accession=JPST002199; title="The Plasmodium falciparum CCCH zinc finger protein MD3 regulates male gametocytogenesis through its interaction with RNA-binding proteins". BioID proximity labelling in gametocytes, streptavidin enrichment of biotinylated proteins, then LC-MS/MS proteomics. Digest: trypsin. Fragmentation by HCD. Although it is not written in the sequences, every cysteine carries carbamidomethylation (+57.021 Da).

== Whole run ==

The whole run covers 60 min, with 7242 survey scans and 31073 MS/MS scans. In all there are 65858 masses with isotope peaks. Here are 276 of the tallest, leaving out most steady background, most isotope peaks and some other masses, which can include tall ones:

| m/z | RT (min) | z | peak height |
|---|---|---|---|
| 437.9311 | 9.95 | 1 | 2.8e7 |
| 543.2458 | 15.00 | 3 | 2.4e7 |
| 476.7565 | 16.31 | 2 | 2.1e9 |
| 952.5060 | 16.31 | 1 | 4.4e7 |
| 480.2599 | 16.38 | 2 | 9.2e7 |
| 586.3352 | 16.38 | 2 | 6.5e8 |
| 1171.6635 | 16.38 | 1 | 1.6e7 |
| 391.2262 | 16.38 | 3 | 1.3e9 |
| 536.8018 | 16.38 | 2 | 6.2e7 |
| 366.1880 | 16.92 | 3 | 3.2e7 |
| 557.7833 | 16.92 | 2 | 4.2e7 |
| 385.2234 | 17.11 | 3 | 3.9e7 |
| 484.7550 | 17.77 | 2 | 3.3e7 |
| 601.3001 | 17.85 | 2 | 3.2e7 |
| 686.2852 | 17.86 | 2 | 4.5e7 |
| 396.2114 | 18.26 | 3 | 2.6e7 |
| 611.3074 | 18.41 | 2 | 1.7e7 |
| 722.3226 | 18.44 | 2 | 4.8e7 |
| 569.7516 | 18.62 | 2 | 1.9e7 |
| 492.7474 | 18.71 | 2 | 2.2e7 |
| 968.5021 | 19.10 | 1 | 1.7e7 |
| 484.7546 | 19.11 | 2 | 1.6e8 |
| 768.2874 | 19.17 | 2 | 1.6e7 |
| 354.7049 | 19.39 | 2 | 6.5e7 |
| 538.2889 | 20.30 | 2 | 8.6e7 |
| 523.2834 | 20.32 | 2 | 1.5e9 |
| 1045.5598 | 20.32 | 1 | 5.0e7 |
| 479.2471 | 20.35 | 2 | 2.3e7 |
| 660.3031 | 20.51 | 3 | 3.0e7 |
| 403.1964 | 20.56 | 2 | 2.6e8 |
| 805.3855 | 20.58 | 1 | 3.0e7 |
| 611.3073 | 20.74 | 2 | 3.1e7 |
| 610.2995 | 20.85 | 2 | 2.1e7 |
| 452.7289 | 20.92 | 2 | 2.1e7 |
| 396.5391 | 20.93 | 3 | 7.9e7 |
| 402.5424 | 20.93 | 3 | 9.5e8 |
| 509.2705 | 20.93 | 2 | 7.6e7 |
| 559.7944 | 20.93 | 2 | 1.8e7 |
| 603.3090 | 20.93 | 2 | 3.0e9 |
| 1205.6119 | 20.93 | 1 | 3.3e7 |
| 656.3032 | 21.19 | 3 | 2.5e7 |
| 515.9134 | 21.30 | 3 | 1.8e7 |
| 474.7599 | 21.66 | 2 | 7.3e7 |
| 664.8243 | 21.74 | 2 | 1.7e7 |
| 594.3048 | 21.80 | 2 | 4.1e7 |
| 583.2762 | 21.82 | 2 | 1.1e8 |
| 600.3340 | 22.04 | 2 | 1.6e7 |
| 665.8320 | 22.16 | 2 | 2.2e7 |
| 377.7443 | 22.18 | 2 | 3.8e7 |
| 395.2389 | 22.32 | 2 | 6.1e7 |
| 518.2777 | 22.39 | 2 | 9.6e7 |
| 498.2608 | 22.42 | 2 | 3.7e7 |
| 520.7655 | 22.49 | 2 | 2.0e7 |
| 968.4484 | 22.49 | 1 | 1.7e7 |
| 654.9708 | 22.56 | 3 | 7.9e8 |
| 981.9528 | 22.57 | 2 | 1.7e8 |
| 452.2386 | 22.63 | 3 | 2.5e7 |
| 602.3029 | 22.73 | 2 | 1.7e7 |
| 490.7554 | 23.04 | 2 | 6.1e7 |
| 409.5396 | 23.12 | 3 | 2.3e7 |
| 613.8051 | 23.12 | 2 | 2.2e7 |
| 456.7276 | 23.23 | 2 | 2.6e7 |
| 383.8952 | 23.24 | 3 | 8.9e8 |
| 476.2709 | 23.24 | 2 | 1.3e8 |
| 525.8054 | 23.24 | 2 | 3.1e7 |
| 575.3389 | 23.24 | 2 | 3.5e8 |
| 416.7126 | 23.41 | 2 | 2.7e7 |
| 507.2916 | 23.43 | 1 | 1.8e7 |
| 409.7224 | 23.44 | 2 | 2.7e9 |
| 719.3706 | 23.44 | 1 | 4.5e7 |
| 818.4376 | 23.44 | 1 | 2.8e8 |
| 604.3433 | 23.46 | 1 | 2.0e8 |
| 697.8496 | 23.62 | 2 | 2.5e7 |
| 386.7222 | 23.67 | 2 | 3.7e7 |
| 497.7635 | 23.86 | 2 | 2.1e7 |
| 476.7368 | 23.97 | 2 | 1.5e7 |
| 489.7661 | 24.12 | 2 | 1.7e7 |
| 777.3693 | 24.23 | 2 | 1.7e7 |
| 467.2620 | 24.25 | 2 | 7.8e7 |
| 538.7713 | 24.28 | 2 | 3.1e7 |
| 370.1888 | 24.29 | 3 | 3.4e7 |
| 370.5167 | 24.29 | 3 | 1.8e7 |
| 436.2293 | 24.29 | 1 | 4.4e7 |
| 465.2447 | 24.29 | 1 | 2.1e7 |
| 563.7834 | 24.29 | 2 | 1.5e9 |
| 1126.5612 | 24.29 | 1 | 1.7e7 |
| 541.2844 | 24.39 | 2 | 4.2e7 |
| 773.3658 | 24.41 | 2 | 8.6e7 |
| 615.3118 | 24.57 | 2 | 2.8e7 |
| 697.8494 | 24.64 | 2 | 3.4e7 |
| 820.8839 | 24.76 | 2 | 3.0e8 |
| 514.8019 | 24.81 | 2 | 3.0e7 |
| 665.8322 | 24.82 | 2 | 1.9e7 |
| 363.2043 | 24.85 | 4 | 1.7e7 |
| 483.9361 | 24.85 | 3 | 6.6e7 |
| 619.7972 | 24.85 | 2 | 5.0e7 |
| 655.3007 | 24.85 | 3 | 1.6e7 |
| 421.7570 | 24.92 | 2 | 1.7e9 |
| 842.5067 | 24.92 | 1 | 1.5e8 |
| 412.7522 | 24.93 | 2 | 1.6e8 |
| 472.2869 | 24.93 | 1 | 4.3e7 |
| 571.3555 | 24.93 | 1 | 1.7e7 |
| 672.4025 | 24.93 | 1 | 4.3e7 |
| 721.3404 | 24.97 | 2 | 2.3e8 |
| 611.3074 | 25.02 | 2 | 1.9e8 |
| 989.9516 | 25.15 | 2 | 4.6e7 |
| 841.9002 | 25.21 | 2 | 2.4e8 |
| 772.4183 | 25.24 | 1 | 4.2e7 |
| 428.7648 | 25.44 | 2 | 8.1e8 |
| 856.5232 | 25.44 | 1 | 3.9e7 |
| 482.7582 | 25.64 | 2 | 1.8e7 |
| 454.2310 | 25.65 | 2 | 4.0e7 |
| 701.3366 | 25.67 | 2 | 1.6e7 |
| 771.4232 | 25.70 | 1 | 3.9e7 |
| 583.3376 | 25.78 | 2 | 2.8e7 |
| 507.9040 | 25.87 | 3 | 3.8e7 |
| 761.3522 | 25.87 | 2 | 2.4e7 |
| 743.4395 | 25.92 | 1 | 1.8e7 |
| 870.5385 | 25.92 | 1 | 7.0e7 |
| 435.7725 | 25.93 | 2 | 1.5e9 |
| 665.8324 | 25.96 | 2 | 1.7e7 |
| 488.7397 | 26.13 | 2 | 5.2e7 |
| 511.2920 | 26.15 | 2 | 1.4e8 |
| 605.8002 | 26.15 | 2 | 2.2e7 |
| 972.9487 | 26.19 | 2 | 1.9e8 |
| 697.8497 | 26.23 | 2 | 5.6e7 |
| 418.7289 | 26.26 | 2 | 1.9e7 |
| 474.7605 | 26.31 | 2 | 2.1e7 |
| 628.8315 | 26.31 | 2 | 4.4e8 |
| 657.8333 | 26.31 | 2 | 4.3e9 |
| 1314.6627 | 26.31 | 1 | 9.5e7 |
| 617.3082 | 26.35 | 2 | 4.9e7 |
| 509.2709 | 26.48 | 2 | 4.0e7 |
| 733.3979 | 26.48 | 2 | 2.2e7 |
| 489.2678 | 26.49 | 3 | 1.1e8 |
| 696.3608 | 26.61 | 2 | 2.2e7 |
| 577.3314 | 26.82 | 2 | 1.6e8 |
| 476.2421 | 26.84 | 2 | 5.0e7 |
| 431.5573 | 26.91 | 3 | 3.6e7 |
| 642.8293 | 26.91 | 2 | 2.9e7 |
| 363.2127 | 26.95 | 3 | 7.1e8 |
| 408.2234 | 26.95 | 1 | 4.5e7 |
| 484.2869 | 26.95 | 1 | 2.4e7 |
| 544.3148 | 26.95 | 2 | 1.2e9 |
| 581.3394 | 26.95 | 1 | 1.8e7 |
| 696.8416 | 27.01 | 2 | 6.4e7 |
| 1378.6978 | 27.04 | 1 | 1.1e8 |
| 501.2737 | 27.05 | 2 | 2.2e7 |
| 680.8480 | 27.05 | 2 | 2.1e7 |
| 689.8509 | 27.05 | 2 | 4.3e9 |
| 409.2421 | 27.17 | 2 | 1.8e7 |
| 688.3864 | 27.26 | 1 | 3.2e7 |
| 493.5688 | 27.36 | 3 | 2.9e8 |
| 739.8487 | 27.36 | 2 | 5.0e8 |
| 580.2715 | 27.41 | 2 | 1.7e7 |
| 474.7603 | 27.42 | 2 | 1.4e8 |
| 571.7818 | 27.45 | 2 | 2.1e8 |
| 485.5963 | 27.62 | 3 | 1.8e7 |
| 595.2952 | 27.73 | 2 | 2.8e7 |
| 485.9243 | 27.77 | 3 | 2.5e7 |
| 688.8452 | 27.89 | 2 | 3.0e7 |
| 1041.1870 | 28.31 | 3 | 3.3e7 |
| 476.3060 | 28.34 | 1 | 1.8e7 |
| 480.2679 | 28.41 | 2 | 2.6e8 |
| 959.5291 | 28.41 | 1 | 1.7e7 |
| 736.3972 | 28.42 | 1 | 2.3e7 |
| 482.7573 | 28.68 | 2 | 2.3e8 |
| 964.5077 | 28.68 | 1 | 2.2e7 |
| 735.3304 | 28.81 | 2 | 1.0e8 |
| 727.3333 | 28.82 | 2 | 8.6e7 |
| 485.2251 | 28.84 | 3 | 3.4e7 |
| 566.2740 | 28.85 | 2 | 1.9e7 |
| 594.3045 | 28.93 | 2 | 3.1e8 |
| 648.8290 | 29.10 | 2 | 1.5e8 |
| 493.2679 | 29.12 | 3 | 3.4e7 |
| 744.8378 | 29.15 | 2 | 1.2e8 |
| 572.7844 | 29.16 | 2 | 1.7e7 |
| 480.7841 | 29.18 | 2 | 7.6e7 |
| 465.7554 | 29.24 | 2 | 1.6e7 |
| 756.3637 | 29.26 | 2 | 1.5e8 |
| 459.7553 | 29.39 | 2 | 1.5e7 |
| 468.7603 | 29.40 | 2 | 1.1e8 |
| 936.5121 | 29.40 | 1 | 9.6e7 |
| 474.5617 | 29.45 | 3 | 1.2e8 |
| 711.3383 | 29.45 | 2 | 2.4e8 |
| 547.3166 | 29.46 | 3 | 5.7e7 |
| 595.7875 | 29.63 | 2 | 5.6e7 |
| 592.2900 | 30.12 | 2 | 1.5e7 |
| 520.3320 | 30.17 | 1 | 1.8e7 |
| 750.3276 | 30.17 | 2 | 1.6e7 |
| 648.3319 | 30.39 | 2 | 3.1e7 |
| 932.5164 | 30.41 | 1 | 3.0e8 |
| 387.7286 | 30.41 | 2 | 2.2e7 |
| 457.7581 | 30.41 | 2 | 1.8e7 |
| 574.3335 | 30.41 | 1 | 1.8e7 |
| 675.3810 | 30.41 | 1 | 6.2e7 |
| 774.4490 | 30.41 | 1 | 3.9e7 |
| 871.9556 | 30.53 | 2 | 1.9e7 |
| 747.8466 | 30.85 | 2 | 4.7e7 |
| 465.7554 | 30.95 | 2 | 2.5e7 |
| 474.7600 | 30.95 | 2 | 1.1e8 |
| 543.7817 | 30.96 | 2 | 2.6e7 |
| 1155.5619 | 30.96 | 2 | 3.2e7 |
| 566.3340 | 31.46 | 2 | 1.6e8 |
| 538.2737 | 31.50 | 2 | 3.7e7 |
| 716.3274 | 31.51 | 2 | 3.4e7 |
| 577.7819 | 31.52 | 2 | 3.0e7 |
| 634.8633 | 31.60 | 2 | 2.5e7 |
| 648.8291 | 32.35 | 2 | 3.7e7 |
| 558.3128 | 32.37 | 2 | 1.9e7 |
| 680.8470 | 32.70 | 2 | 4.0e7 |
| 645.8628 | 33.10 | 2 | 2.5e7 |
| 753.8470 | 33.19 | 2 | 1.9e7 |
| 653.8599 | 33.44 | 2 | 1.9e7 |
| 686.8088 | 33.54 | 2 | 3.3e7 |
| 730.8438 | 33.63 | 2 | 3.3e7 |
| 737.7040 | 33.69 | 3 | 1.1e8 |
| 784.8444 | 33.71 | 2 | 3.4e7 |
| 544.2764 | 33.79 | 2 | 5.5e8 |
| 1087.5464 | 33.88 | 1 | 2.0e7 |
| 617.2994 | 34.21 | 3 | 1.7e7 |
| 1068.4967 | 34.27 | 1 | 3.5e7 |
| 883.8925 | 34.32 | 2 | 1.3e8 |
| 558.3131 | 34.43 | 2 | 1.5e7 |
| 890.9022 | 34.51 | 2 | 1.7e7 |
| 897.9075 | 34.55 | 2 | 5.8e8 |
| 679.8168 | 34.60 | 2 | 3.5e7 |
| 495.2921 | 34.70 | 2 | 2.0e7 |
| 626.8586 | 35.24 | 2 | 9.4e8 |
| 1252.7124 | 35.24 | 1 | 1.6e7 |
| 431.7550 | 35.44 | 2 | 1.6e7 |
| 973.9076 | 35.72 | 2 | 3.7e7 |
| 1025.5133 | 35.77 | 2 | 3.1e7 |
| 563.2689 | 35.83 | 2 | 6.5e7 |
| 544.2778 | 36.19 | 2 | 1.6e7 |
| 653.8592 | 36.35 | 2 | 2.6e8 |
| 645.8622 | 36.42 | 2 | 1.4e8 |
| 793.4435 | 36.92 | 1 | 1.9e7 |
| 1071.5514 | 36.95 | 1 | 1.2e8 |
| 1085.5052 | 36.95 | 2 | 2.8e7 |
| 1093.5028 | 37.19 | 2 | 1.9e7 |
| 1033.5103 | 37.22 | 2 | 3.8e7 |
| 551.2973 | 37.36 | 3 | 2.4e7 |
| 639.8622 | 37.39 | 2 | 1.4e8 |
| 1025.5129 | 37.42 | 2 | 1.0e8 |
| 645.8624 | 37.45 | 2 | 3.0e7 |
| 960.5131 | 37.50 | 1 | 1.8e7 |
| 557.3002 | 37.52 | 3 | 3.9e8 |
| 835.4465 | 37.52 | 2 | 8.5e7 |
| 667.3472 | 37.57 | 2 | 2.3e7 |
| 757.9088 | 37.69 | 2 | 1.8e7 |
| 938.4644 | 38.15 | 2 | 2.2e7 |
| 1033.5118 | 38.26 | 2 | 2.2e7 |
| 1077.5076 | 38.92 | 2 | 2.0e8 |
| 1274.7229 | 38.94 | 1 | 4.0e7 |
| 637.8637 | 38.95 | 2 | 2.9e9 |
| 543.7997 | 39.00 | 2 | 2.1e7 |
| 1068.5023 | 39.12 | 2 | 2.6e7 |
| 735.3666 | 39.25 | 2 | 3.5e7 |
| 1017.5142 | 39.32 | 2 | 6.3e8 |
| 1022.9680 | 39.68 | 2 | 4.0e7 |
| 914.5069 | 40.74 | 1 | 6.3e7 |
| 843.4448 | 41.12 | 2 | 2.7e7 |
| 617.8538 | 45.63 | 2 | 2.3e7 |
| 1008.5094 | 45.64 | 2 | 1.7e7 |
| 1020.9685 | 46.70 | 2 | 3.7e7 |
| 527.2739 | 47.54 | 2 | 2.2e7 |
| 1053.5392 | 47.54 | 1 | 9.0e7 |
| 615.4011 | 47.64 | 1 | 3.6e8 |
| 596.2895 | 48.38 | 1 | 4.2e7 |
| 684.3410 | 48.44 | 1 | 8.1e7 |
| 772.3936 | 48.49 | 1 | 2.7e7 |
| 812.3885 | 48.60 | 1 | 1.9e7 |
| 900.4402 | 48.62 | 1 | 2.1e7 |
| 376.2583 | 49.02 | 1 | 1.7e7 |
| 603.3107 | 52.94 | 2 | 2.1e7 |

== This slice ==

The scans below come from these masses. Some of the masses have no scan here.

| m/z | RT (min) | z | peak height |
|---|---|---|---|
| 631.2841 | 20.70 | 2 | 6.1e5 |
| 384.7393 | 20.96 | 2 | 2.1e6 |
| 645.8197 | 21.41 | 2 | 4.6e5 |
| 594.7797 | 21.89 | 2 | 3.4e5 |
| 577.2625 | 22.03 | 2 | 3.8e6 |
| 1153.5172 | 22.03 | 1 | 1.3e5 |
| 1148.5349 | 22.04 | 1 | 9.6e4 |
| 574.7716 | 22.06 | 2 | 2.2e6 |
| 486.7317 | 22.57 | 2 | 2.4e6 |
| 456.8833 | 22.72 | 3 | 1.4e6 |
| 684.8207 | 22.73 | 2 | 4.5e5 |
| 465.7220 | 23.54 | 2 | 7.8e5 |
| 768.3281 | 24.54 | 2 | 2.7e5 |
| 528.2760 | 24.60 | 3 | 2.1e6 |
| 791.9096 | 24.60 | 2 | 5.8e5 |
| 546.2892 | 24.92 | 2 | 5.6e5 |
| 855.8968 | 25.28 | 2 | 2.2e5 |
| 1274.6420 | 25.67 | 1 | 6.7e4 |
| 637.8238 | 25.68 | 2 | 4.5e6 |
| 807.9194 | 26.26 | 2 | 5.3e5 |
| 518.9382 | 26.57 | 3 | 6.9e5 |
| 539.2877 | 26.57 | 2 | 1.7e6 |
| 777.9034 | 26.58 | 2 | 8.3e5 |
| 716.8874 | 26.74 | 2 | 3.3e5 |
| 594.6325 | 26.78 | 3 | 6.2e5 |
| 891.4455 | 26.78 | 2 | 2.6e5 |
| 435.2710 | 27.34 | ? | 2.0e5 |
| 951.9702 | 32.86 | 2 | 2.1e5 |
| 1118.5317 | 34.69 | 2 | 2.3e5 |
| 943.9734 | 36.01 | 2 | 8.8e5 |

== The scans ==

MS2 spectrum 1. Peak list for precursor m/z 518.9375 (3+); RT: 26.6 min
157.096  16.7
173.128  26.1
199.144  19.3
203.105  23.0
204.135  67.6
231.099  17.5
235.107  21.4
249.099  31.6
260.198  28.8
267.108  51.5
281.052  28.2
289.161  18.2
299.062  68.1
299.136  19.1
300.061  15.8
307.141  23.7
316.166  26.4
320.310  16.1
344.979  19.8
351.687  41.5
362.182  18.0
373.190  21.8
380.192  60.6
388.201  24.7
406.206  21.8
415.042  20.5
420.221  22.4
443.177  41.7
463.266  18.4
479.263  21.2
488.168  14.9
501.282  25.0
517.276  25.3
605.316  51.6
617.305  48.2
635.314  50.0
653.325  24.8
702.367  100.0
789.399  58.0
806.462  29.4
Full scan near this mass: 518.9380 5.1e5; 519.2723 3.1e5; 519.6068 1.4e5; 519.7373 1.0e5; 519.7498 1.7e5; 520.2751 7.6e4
Best match: EHIVSSISPTDELK - 0.99
Assignments:
157.096  16.7 ?
173.128  26.1 ?
199.144  19.3 ?
203.105  23.0 ?
204.135  67.6 ?
231.099  17.5 ?
235.107  21.4 ?
249.099  31.6 b2-H2O
260.198  28.8 y2
267.108  51.5 b2
281.052  28.2 ?
289.161  18.2 ?
299.062  68.1 ?
299.136  19.1 ?
300.061  15.8 ?
307.141  23.7 ?
316.166  26.4 ?
320.310  16.1 ?
344.979  19.8 ?
351.687  41.5 y6 2+
362.182  18.0 b3-H2O
373.190  21.8 ?
380.192  60.6 b3
388.201  24.7 ?
406.206  21.8 ?
415.042  20.5 ?
420.221  22.4 ?
443.177  41.7 int. PTDE
463.266  18.4 ?
479.263  21.2 b4
488.168  14.9 ?
501.282  25.0 ?
517.276  25.3 ?
605.316  51.6 y5
617.305  48.2 ?
635.314  50.0 b6-H2O
653.325  24.8 b6
702.367  100.0 y6
789.399  58.0 y7
806.462  29.4 ?

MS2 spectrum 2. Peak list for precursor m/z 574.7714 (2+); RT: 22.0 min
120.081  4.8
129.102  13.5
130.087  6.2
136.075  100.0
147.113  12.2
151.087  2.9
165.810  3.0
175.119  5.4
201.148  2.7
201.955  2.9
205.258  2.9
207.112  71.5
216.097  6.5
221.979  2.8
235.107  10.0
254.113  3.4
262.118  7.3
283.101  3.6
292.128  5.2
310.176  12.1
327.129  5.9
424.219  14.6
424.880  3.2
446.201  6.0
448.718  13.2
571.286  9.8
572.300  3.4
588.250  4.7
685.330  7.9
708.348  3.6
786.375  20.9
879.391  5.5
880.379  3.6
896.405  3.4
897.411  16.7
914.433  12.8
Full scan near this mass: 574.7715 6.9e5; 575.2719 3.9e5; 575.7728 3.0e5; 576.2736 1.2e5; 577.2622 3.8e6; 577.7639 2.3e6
Best match: AYQTNFNYK - 0.99
Assignments:
120.081  4.8 immonium F
129.102  13.5 y1-H2O
130.087  6.2 y1-NH3
136.075  100.0 immonium Y
147.113  12.2 y1
151.087  2.9 ?
165.810  3.0 ?
175.119  5.4 ?
201.148  2.7 ?
201.955  2.9 ?
205.258  2.9 ?
207.112  71.5 a2
216.097  6.5 int. TN
221.979  2.8 ?
235.107  10.0 b2
254.113  3.4 ?
262.118  7.3 int. NF
283.101  3.6 ?
292.128  5.2 int. YQ
310.176  12.1 y2
327.129  5.9 ?
424.219  14.6 y3
424.880  3.2 ?
446.201  6.0 b4-H2O
448.718  13.2 y7-H2O 2+
571.286  9.8 y4
572.300  3.4 ?
588.250  4.7 ?
685.330  7.9 y5
708.348  3.6 ?
786.375  20.9 y6
879.391  5.5 ?
880.379  3.6 ?
896.405  3.4 ?
897.411  16.7 y7-NH3
914.433  12.8 y7

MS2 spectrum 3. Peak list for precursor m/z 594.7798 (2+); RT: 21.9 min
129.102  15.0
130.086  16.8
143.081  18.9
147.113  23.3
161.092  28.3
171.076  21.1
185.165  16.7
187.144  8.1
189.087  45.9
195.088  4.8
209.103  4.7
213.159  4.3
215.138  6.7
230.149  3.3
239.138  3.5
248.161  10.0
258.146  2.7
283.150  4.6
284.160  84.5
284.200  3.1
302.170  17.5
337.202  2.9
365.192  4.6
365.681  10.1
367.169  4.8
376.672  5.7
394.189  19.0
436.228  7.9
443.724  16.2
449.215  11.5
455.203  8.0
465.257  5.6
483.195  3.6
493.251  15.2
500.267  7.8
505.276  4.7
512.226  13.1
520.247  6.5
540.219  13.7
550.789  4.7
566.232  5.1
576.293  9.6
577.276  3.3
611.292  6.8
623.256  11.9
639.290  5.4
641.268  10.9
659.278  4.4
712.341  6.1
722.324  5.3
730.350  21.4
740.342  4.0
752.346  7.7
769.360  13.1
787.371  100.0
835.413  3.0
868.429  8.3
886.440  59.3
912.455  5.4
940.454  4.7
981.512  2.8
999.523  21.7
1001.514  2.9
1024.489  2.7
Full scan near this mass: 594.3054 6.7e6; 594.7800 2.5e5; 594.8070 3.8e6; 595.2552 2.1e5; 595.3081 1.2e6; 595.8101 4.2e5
Best match: TSSSSYAPNFK - 0.90
Assignments:
129.102  15.0 y1-H2O
130.086  16.8 y1-NH3
143.081  18.9 ?
147.113  23.3 y1
161.092  28.3 a2
171.076  21.1 b2-H2O
185.165  16.7 ?
187.144  8.1 ?
189.087  45.9 b2
195.088  4.8 ?
209.103  4.7 ?
213.159  4.3 ?
215.138  6.7 ?
230.149  3.3 ?
239.138  3.5 ?
248.161  10.0 ?
258.146  2.7 ?
283.150  4.6 ?
284.160  84.5 ?
284.200  3.1 ?
302.170  17.5 ?
337.202  2.9 ?
365.192  4.6 ?
365.681  10.1 ?
367.169  4.8 ?
376.672  5.7 ?
394.189  19.0 ?
436.228  7.9 ?
443.724  16.2 ?
449.215  11.5 ?
455.203  8.0 ?
465.257  5.6 ?
483.195  3.6 ?
493.251  15.2 ?
500.267  7.8 ?
505.276  4.7 y4
512.226  13.1 ?
520.247  6.5 ?
540.219  13.7 ?
550.789  4.7 ?
566.232  5.1 ?
576.293  9.6 y5
577.276  3.3 ?
611.292  6.8 ?
623.256  11.9 ?
639.290  5.4 ?
641.268  10.9 ?
659.278  4.4 ?
712.341  6.1 ?
722.324  5.3 y6-NH3
730.350  21.4 ?
740.342  4.0 ?
752.346  7.7 ?
769.360  13.1 ?
787.371  100.0 ?
835.413  3.0 ?
868.429  8.3 ?
886.440  59.3 ?
912.455  5.4 ?
940.454  4.7 ?
981.512  2.8 ?
999.523  21.7 ?
1001.514  2.9 ?
1024.489  2.7 ?

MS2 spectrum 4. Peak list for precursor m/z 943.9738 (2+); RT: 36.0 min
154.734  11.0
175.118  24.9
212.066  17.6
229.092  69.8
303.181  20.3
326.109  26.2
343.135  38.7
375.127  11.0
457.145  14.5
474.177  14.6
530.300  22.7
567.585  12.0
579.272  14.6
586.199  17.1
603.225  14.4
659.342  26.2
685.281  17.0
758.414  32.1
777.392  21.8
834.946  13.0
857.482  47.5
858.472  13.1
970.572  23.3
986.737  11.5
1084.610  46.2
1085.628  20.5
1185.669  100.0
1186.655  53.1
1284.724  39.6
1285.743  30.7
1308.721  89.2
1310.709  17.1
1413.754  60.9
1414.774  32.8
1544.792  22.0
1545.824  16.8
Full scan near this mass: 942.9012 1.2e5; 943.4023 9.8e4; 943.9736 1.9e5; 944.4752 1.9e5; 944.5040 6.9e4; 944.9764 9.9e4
Best match: NNNMEVTNLVVENIQR - 0.99
Assignments:
154.734  11.0 ?
175.118  24.9 y1
212.066  17.6 b2-NH3
229.092  69.8 b2
303.181  20.3 y2
326.109  26.2 b3-NH3
343.135  38.7 b3
375.127  11.0 int. NME
457.145  14.5 b4-NH3
474.177  14.6 b4
530.300  22.7 y4
567.585  12.0 ?
579.272  14.6 ?
586.199  17.1 b5-NH3
603.225  14.4 b5
659.342  26.2 y5
685.281  17.0 b6-NH3
758.414  32.1 y6
777.392  21.8 ?
834.946  13.0 ?
857.482  47.5 y7
858.472  13.1 y7 M+1
970.572  23.3 y8
986.737  11.5 ?
1084.610  46.2 y9
1085.628  20.5 y9 M+1
1185.669  100.0 y10
1186.655  53.1 y10 M+1
1284.724  39.6 y11
1285.743  30.7 y11 M+1
1308.721  89.2 ?
1310.709  17.1 ?
1413.754  60.9 y12
1414.774  32.8 y12 M+1
1544.792  22.0 y13
1545.824  16.8 ?

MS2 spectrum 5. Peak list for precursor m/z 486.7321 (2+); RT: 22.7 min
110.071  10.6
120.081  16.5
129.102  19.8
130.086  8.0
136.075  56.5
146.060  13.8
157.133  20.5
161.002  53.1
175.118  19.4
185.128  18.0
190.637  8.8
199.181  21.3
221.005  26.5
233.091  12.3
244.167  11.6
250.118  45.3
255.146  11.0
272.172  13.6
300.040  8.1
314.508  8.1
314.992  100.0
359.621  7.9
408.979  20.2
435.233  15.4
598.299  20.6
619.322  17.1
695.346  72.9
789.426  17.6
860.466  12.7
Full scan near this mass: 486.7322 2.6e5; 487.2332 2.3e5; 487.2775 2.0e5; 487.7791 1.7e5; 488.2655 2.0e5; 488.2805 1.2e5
Best match: NYPYYPR - 0.99
Assignments:
110.071  10.6 ?
120.081  16.5 ?
129.102  19.8 ?
130.086  8.0 ?
136.075  56.5 immonium Y
146.060  13.8 ?
157.133  20.5 ?
161.002  53.1 ?
175.118  19.4 y1
185.128  18.0 ?
190.637  8.8 ?
199.181  21.3 ?
221.005  26.5 ?
233.091  12.3 ?
244.167  11.6 ?
250.118  45.3 a2
255.146  11.0 y2-NH3
272.172  13.6 y2
300.040  8.1 ?
314.508  8.1 ?
314.992  100.0 ?
359.621  7.9 ?
408.979  20.2 ?
435.233  15.4 y3
598.299  20.6 y4
619.322  17.1 ?
695.346  72.9 y5
789.426  17.6 ?
860.466  12.7 ?

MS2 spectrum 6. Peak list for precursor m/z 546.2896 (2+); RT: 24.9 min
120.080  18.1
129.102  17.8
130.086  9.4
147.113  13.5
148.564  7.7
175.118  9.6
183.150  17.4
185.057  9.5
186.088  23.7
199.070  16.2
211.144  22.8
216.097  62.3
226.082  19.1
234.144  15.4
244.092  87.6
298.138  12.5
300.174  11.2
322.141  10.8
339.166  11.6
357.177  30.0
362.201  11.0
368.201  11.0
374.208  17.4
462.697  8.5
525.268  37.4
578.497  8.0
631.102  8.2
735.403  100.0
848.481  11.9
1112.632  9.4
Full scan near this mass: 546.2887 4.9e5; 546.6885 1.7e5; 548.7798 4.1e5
Best match: NELPIYQSK - 0.99
Assignments:
120.080  18.1 ?
129.102  17.8 y1-H2O
130.086  9.4 y1-NH3
147.113  13.5 y1
148.564  7.7 ?
175.118  9.6 ?
183.150  17.4 int. LP-CO
185.057  9.5 ?
186.088  23.7 ?
199.070  16.2 ?
211.144  22.8 int. LP
216.097  62.3 a2
226.082  19.1 b2-H2O
234.144  15.4 y2
244.092  87.6 b2
298.138  12.5 ?
300.174  11.2 ?
322.141  10.8 ?
339.166  11.6 b3-H2O
357.177  30.0 b3
362.201  11.0 y3
368.201  11.0 y6 2+
374.208  17.4 int. PIY
462.697  8.5 ?
525.268  37.4 y4
578.497  8.0 ?
631.102  8.2 ?
735.403  100.0 y6
848.481  11.9 y7
1112.632  9.4 ?

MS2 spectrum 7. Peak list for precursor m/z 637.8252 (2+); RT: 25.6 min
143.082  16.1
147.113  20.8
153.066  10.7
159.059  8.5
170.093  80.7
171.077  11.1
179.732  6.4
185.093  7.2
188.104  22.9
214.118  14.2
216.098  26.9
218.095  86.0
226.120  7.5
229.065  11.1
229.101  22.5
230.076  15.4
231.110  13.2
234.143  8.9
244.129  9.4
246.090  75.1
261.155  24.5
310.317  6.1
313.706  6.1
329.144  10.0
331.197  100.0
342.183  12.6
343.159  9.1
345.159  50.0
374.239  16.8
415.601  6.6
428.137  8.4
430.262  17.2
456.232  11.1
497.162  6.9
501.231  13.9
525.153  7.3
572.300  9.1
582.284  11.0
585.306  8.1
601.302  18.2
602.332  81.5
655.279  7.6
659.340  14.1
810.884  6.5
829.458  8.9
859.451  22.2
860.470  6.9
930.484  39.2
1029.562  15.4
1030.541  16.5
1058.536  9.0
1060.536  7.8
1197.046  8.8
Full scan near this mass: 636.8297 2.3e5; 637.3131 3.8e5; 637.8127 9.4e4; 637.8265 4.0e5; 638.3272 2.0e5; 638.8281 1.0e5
Best match: NMVASINDVPSK - 0.99
Assignments:
143.082  16.1 ?
147.113  20.8 y1
153.066  10.7 ?
159.059  8.5 ?
170.093  80.7 ?
171.077  11.1 ?
179.732  6.4 ?
185.093  7.2 int. PS
188.104  22.9 ?
214.118  14.2 ?
216.098  26.9 ?
218.095  86.0 a2
226.120  7.5 ?
229.065  11.1 b2-NH3
229.101  22.5 ?
230.076  15.4 int. ND
231.110  13.2 ?
234.143  8.9 y2
244.129  9.4 ?
246.090  75.1 b2
261.155  24.5 ?
310.317  6.1 ?
313.706  6.1 ?
329.144  10.0 int. NDV
331.197  100.0 y3
342.183  12.6 ?
343.159  9.1 int. IND
345.159  50.0 b3
374.239  16.8 ?
415.601  6.6 ?
428.137  8.4 ?
430.262  17.2 y4
456.232  11.1 ?
497.162  6.9 ?
501.231  13.9 ?
525.153  7.3 ?
572.300  9.1 y11-NH3 2+
582.284  11.0 ?
585.306  8.1 ?
601.302  18.2 ?
602.332  81.5 ?
655.279  7.6 ?
659.340  14.1 y6
810.884  6.5 ?
829.458  8.9 ?
859.451  22.2 y8
860.470  6.9 ?
930.484  39.2 y9
1029.562  15.4 y10
1030.541  16.5 ?
1058.536  9.0 ?
1060.536  7.8 ?
1197.046  8.8 ?

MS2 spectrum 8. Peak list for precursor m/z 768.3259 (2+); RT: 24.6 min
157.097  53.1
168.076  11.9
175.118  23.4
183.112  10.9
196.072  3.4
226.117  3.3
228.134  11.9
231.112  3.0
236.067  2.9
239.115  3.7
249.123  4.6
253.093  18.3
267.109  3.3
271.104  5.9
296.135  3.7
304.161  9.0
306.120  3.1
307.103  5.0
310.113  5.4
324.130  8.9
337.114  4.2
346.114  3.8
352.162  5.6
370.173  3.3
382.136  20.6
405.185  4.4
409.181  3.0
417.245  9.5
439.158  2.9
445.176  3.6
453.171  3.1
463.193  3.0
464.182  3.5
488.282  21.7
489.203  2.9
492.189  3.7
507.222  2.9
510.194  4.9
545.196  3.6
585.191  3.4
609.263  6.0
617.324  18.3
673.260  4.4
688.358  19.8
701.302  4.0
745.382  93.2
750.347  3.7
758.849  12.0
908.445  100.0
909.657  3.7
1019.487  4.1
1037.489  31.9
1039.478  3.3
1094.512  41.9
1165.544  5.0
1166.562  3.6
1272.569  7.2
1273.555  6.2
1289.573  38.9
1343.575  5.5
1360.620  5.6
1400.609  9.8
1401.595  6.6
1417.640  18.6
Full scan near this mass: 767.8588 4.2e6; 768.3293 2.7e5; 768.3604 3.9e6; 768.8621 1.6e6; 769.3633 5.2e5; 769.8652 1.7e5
Best match: unknown

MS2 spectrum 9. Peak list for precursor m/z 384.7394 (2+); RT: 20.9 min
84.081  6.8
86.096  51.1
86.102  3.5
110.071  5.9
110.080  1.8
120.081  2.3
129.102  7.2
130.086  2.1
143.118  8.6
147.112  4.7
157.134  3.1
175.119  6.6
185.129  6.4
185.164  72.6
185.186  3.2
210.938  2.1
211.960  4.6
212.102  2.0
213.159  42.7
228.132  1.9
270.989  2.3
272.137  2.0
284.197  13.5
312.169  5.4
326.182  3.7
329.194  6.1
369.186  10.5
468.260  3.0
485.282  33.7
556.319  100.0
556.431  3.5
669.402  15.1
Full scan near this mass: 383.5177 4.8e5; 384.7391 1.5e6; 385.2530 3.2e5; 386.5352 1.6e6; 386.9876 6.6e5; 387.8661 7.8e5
Best match: VLAVGPGR - 0.99
Assignments:
84.081  6.8 ?
86.096  51.1 immonium L/I
86.102  3.5 ?
110.071  5.9 ?
110.080  1.8 ?
120.081  2.3 ?
129.102  7.2 ?
130.086  2.1 ?
143.118  8.6 ?
147.112  4.7 ?
157.134  3.1 int. LA-CO
175.119  6.6 y1
185.129  6.4 int. LA
185.164  72.6 a2
185.186  3.2 ?
210.938  2.1 ?
211.960  4.6 ?
212.102  2.0 int. GPG
213.159  42.7 b2
228.132  1.9 int. AVG
270.989  2.3 ?
272.137  2.0 ?
284.197  13.5 b3
312.169  5.4 y3-NH3
326.182  3.7 ?
329.194  6.1 y3
369.186  10.5 y4-NH3
468.260  3.0 y5-NH3
485.282  33.7 y5
556.319  100.0 y6
556.431  3.5 ?
669.402  15.1 y7

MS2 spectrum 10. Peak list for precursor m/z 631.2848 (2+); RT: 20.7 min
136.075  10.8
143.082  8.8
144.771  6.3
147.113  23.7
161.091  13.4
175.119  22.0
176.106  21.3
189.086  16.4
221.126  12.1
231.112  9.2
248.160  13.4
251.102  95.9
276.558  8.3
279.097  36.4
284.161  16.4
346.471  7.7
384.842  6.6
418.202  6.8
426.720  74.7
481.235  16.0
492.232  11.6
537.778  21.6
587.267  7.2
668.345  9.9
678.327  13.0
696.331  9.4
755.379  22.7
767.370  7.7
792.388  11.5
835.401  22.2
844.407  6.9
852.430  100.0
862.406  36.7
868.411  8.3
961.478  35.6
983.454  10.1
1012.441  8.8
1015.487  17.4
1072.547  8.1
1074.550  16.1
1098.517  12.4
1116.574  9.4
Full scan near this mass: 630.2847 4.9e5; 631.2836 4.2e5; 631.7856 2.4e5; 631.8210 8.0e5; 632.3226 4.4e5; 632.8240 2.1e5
Best match: no reliable match

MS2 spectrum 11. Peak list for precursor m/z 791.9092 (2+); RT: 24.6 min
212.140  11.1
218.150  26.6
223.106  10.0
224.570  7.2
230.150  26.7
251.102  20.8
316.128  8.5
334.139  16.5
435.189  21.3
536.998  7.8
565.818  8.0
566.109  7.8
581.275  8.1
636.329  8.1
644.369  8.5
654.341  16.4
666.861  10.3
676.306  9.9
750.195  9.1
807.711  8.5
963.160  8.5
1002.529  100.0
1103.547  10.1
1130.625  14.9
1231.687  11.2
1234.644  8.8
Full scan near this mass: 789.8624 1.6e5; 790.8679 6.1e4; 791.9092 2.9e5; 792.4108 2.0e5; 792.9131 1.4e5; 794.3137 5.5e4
Best match: YSTTKPLNESLMAK - 0.90
Assignments:
212.140  11.1 int. TK-H2O
218.150  26.6 y2
223.106  10.0 a2
224.570  7.2 ?
230.150  26.7 int. TK
251.102  20.8 b2
316.128  8.5 ?
334.139  16.5 b3-H2O
435.189  21.3 b4-H2O
536.998  7.8 ?
565.818  8.0 y10 2+
566.109  7.8 ?
581.275  8.1 ?
636.329  8.1 ?
644.369  8.5 ?
654.341  16.4 int. PLNESL
666.861  10.3 y12 2+
676.306  9.9 ?
750.195  9.1 ?
807.711  8.5 ?
963.160  8.5 ?
1002.529  100.0 y9
1103.547  10.1 b10-H2O
1130.625  14.9 y10
1231.687  11.2 y11
1234.644  8.8 b11

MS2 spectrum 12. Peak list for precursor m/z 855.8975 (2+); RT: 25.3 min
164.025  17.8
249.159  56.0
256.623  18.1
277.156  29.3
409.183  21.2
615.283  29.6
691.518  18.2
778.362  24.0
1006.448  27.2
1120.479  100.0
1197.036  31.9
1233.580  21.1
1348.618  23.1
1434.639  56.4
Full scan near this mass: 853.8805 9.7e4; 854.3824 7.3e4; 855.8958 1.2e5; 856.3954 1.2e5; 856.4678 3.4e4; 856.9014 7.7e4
Best match: LYSNINNNYYYNR - 0.99
Assignments:
164.025  17.8 ?
249.159  56.0 a2
256.623  18.1 ?
277.156  29.3 b2
409.183  21.2 ?
615.283  29.6 y4
691.518  18.2 ?
778.362  24.0 y5
1006.448  27.2 y7
1120.479  100.0 y8
1197.036  31.9 ?
1233.580  21.1 y9
1348.618  23.1 ?
1434.639  56.4 y11

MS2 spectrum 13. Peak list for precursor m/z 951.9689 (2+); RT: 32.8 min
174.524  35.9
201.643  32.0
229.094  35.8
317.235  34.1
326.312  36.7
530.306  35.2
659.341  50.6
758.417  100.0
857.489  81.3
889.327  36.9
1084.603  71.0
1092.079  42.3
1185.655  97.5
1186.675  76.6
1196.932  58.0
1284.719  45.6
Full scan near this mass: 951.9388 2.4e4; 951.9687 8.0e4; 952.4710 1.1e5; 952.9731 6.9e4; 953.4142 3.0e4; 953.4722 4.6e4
Compared with scan 4, this peptide measures about 15.99 Da heavier. Recurring here: scan 4's b2, y4, y5, y6, y7, y9, y10 and y11.
Best match: NNNM(ox)EVTNLVVENIQR - 0.99
Assignments:
174.524  35.9 ?
201.643  32.0 ?
229.094  35.8 b2
317.235  34.1 ?
326.312  36.7 ?
530.306  35.2 y4
659.341  50.6 y5
758.417  100.0 y6
857.489  81.3 y7
889.327  36.9 ?
1084.603  71.0 y9
1092.079  42.3 ?
1185.655  97.5 y10
1186.675  76.6 y10 M+1
1196.932  58.0 ?
1284.719  45.6 y11

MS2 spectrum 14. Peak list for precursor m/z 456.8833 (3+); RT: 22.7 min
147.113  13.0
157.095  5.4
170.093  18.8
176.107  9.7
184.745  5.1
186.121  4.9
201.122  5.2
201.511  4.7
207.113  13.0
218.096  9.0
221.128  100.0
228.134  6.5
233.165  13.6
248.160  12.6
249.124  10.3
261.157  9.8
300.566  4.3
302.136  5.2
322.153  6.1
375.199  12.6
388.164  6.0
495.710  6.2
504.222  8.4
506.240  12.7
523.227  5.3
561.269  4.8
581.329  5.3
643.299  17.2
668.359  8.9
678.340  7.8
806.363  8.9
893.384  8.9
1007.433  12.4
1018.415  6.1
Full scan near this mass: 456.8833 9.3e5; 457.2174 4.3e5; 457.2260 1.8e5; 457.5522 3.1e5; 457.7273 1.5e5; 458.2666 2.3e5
Best match: TFINSYHMNNK - 0.99
Assignments:
147.113  13.0 y1
157.095  5.4 ?
170.093  18.8 ?
176.107  9.7 ?
184.745  5.1 ?
186.121  4.9 ?
201.122  5.2 ?
201.511  4.7 ?
207.113  13.0 ?
218.096  9.0 ?
221.128  100.0 a2
228.134  6.5 int. IN
233.165  13.6 ?
248.160  12.6 ?
249.124  10.3 b2
261.157  9.8 y2
300.566  4.3 ?
302.136  5.2 ?
322.153  6.1 y5 2+
375.199  12.6 y3
388.164  6.0 int. SYH
495.710  6.2 y8-NH3 2+
504.222  8.4 y8 2+
506.240  12.7 y4
523.227  5.3 ?
561.269  4.8 ?
581.329  5.3 ?
643.299  17.2 y5
668.359  8.9 ?
678.340  7.8 ?
806.363  8.9 y6
893.384  8.9 ?
1007.433  12.4 y8
1018.415  6.1 ?

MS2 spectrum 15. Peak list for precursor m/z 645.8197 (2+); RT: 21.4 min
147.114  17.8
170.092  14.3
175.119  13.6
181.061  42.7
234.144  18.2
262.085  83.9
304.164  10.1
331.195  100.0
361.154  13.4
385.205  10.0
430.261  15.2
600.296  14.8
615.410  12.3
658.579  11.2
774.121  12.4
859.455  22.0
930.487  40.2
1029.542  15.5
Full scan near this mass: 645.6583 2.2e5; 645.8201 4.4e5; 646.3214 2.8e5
Against scan 7, the neutral mass is about 15.99 Da heavier. Recurring here: that scan's y1, y2, y3, y4, y8, y9 and y10. Shifted by that mass: that scan's b2 to 262.085, b3 to 361.154.
Best match: NM(ox)VASINDVPSK - 0.99
Assignments:
147.114  17.8 y1
170.092  14.3 ?
175.119  13.6 ?
181.061  42.7 ?
234.144  18.2 y2
262.085  83.9 b2
304.164  10.1 ?
331.195  100.0 y3
361.154  13.4 b3
385.205  10.0 ?
430.261  15.2 y4
600.296  14.8 ?
615.410  12.3 ?
658.579  11.2 ?
774.121  12.4 ?
859.455  22.0 y8
930.487  40.2 y9
1029.542  15.5 y10

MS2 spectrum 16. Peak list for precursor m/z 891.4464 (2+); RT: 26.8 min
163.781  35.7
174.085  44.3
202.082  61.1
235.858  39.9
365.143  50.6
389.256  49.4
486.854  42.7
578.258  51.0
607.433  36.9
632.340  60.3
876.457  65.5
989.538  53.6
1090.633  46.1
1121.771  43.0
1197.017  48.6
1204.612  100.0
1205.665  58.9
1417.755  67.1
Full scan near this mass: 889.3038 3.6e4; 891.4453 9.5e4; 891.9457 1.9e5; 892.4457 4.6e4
Best match: NSYNVNTIMLDQNKK - 0.99
Assignments:
163.781  35.7 ?
174.085  44.3 a2
202.082  61.1 b2
235.858  39.9 ?
365.143  50.6 b3
389.256  49.4 y3
486.854  42.7 ?
578.258  51.0 b5
607.433  36.9 ?
632.340  60.3 y5
876.457  65.5 y7
989.538  53.6 y8
1090.633  46.1 y9
1121.771  43.0 ?
1197.017  48.6 ?
1204.612  100.0 y10
1205.665  58.9 ?
1417.755  67.1 y12

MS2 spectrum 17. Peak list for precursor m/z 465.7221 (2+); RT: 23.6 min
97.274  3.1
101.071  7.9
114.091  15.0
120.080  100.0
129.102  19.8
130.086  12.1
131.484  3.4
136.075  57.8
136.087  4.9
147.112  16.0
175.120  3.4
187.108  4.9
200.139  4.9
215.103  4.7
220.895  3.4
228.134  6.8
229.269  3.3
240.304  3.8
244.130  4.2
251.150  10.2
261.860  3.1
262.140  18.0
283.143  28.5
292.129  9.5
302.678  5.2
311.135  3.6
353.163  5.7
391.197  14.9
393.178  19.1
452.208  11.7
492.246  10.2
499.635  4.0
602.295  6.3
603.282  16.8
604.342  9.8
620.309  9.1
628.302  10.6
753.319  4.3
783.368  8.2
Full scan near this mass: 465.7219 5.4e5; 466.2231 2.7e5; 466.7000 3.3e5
Best match: FYQVMDK - 0.99
Assignments:
97.274  3.1 ?
101.071  7.9 immonium Q
114.091  15.0 ?
120.080  100.0 immonium F
129.102  19.8 y1-H2O
130.086  12.1 y1-NH3
131.484  3.4 ?
136.075  57.8 immonium Y
136.087  4.9 ?
147.112  16.0 y1
175.120  3.4 ?
187.108  4.9 ?
200.139  4.9 int. QV-CO
215.103  4.7 ?
220.895  3.4 ?
228.134  6.8 int. QV
229.269  3.3 ?
240.304  3.8 ?
244.130  4.2 y2-H2O
251.150  10.2 ?
261.860  3.1 ?
262.140  18.0 y2
283.143  28.5 a2
292.129  9.5 int. YQ
302.678  5.2 ?
311.135  3.6 b2
353.163  5.7 ?
391.197  14.9 int. YQV
393.178  19.1 y3
452.208  11.7 ?
492.246  10.2 y4
499.635  4.0 ?
602.295  6.3 y5-H2O
603.282  16.8 y5-NH3
604.342  9.8 ?
620.309  9.1 y5
628.302  10.6 ?
753.319  4.3 ?
783.368  8.2 y6

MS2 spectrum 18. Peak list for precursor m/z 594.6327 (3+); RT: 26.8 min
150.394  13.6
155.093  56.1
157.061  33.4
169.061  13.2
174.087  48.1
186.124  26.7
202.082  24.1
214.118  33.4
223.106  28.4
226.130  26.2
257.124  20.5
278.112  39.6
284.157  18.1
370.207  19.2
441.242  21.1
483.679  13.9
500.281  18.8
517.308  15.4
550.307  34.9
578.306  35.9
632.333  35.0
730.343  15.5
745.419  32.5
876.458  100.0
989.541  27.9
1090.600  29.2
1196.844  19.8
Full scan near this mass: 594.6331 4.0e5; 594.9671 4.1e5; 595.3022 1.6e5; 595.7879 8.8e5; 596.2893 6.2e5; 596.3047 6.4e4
Same neutral mass as scan 16, in a different charge state and at about the same time. Recurring here: scan 16's b2, y5, y7 and y8.
Best match: NSYNVNTIMLDQNKK - 0.99
Assignments:
150.394  13.6 ?
155.093  56.1 ?
157.061  33.4 ?
169.061  13.2 ?
174.087  48.1 a2
186.124  26.7 int. NV-CO
202.082  24.1 b2
214.118  33.4 int. NV
223.106  28.4 ?
226.130  26.2 ?
257.124  20.5 ?
278.112  39.6 int. YN
284.157  18.1 ?
370.207  19.2 ?
441.242  21.1 ?
483.679  13.9 ?
500.281  18.8 y4-NH3
517.308  15.4 y4
550.307  34.9 ?
578.306  35.9 ?
632.333  35.0 y5
730.343  15.5 ?
745.419  32.5 y6
876.458  100.0 y7
989.541  27.9 y8
1090.600  29.2 y9
1196.844  19.8 ?

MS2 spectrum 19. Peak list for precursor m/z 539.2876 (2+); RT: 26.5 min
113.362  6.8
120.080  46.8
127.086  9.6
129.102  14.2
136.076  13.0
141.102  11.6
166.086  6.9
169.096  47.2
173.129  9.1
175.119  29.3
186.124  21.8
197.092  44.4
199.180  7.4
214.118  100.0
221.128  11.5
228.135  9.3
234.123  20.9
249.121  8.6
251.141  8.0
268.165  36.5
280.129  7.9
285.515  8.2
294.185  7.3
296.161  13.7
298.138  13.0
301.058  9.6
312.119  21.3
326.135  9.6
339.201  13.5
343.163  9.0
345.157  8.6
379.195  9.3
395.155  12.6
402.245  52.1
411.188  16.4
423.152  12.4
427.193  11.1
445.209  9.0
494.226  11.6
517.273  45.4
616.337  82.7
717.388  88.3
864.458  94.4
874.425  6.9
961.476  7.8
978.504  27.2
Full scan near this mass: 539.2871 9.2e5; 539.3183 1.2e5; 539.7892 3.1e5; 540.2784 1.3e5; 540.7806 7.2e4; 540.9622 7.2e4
Best match: VNFTVDQVR - 0.99
Assignments:
113.362  6.8 ?
120.080  46.8 immonium F
127.086  9.6 ?
129.102  14.2 ?
136.076  13.0 ?
141.102  11.6 ?
166.086  6.9 ?
169.096  47.2 ?
173.129  9.1 ?
175.119  29.3 y1
186.124  21.8 a2
197.092  44.4 b2-NH3
199.180  7.4 ?
214.118  100.0 b2
221.128  11.5 int. FT-CO
228.135  9.3 int. QV
234.123  20.9 ?
249.121  8.6 int. FT
251.141  8.0 ?
268.165  36.5 ?
280.129  7.9 ?
285.515  8.2 ?
294.185  7.3 ?
296.161  13.7 ?
298.138  13.0 ?
301.058  9.6 ?
312.119  21.3 ?
326.135  9.6 ?
339.201  13.5 ?
343.163  9.0 int. VDQ
345.157  8.6 ?
379.195  9.3 ?
395.155  12.6 ?
402.245  52.1 y3
411.188  16.4 ?
423.152  12.4 ?
427.193  11.1 ?
445.209  9.0 b4-NH3
494.226  11.6 ?
517.273  45.4 y4
616.337  82.7 y5
717.388  88.3 y6
864.458  94.4 y7
874.425  6.9 ?
961.476  7.8 y8-NH3
978.504  27.2 y8

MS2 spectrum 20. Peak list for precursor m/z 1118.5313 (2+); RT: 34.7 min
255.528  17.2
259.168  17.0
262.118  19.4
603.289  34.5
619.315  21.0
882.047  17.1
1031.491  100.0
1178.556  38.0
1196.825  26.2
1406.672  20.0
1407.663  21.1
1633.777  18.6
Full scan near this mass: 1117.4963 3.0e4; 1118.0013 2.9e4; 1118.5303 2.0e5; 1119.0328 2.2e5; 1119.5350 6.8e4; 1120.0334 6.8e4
Best match: NFNNLNINNFPSNNMNNIK - 0.90
Assignments:
255.528  17.2 ?
259.168  17.0 ?
262.118  19.4 b2
603.289  34.5 b5
619.315  21.0 y5
882.047  17.1 ?
1031.491  100.0 y9
1178.556  38.0 y10
1196.825  26.2 ?
1406.672  20.0 ?
1407.663  21.1 ?
1633.777  18.6 y14

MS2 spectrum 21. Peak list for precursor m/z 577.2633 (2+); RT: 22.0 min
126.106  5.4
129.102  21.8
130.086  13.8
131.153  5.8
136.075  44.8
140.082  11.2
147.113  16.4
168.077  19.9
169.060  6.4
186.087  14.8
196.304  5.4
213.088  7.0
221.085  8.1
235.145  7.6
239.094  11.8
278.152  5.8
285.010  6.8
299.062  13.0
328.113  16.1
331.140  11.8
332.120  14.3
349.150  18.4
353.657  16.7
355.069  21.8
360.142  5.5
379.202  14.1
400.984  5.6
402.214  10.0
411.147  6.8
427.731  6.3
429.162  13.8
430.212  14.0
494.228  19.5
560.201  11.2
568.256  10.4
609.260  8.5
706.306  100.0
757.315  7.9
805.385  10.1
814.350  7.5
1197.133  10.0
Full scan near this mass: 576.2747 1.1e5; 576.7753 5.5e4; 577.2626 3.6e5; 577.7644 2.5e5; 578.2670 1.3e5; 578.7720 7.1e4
Best match: QGYVPDDTMK - 0.99
Assignments:
126.106  5.4 ?
129.102  21.8 y1-H2O
130.086  13.8 y1-NH3
131.153  5.8 ?
136.075  44.8 immonium Y
140.082  11.2 ?
147.113  16.4 y1
168.077  19.9 b2-H2O
169.060  6.4 b2-NH3
186.087  14.8 b2
196.304  5.4 ?
213.088  7.0 int. PD
221.085  8.1 ?
235.145  7.6 ?
239.094  11.8 ?
278.152  5.8 y2
285.010  6.8 ?
299.062  13.0 ?
328.113  16.1 int. PDD
331.140  11.8 b3-H2O
332.120  14.3 b3-NH3
349.150  18.4 b3
353.657  16.7 y6 2+
355.069  21.8 ?
360.142  5.5 ?
379.202  14.1 y3
400.984  5.6 ?
402.214  10.0 ?
411.147  6.8 ?
427.731  6.3 ?
429.162  13.8 int. PDDT
430.212  14.0 b4-H2O
494.228  19.5 y4
560.201  11.2 int. PDDTM
568.256  10.4 parent-H2O 2+
609.260  8.5 y5
706.306  100.0 y6
757.315  7.9 b7-H2O
805.385  10.1 y7
814.350  7.5 ?
1197.133  10.0 ?

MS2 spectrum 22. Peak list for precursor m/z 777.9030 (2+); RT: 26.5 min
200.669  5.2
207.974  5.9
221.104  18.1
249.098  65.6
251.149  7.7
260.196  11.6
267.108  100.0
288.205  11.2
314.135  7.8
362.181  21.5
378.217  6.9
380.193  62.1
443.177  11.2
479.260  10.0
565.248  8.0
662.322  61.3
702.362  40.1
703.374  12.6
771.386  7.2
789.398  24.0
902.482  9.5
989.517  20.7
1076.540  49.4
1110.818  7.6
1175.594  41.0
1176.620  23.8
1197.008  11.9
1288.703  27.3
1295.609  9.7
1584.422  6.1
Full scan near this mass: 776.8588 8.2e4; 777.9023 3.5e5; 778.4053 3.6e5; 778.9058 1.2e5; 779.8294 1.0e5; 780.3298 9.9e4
The same neutral mass as scan 1, in a different charge state and at about the same time. The peaks in common include that scan's b2, b3, b4, y2, y6 and y7.
Best match: EHIVSSISPTDELK - 0.99
Assignments:
200.669  5.2 ?
207.974  5.9 ?
221.104  18.1 ?
249.098  65.6 b2-H2O
251.149  7.7 int. HI
260.196  11.6 y2
267.108  100.0 b2
288.205  11.2 ?
314.135  7.8 int. PTD
362.181  21.5 b3-H2O
378.217  6.9 ?
380.193  62.1 b3
443.177  11.2 int. PTDE
479.260  10.0 b4
565.248  8.0 ?
662.322  61.3 ?
702.362  40.1 y6
703.374  12.6 y6 M+1
771.386  7.2 y7-H2O
789.398  24.0 y7
902.482  9.5 y8
989.517  20.7 y9
1076.540  49.4 y10
1110.818  7.6 ?
1175.594  41.0 ?
1176.620  23.8 ?
1197.008  11.9 ?
1288.703  27.3 y12
1295.609  9.7 b12
1584.422  6.1 ?

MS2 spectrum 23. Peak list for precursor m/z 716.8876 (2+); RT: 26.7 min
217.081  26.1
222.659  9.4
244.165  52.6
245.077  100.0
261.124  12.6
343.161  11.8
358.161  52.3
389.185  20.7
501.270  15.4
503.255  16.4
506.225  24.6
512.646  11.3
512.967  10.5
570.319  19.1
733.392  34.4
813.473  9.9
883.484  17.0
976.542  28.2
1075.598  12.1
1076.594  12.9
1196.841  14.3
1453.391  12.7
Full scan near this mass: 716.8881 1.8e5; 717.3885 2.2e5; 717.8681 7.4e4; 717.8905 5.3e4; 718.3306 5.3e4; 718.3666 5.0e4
Best match: DEIVYNEVKVPK - 0.90
Assignments:
217.081  26.1 a2
222.659  9.4 ?
244.165  52.6 y2
245.077  100.0 b2
261.124  12.6 ?
343.161  11.8 int. NEV
358.161  52.3 b3
389.185  20.7 ?
501.270  15.4 ?
503.255  16.4 ?
506.225  24.6 int. VYNE
512.646  11.3 ?
512.967  10.5 ?
570.319  19.1 ?
733.392  34.4 ?
813.473  9.9 y7
883.484  17.0 ?
976.542  28.2 y8
1075.598  12.1 y9
1076.594  12.9 y9 M+1
1196.841  14.3 ?
1453.391  12.7 ?

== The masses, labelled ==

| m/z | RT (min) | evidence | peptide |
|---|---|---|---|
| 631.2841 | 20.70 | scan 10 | unassigned |
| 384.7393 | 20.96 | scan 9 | VLAVGPGR |
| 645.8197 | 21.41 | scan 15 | NM(ox)VASINDVPSK |
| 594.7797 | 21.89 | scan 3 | TSSSSYAPNFK |
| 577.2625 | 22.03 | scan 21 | QGYVPDDTMK |
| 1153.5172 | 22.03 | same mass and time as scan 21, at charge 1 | QGYVPDDTMK |
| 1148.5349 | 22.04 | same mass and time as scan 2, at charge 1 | AYQTNFNYK |
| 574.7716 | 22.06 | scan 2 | AYQTNFNYK |
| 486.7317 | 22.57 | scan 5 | NYPYYPR |
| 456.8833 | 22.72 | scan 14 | TFINSYHMNNK |
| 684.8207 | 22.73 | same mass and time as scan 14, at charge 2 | TFINSYHMNNK |
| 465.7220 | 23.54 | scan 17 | FYQVMDK |
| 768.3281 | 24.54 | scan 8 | unassigned |
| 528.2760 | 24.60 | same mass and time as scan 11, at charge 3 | YSTTKPLNESLMAK |
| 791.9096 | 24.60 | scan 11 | YSTTKPLNESLMAK |
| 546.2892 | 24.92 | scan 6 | NELPIYQSK |
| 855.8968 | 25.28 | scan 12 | LYSNINNNYYYNR |
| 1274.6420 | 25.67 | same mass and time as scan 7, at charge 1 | NMVASINDVPSK |
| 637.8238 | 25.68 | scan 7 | NMVASINDVPSK |
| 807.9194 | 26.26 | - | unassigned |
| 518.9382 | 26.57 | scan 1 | EHIVSSISPTDELK |
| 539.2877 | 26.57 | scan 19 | VNFTVDQVR |
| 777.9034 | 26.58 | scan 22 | EHIVSSISPTDELK |
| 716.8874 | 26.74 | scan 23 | DEIVYNEVKVPK |
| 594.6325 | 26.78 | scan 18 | NSYNVNTIMLDQNKK |
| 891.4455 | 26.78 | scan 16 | NSYNVNTIMLDQNKK |
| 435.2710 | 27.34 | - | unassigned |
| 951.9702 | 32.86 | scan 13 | NNNM(ox)EVTNLVVENIQR |
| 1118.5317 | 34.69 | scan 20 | NFNNLNINNFPSNNMNNIK |
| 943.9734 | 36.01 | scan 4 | NNNMEVTNLVVENIQR |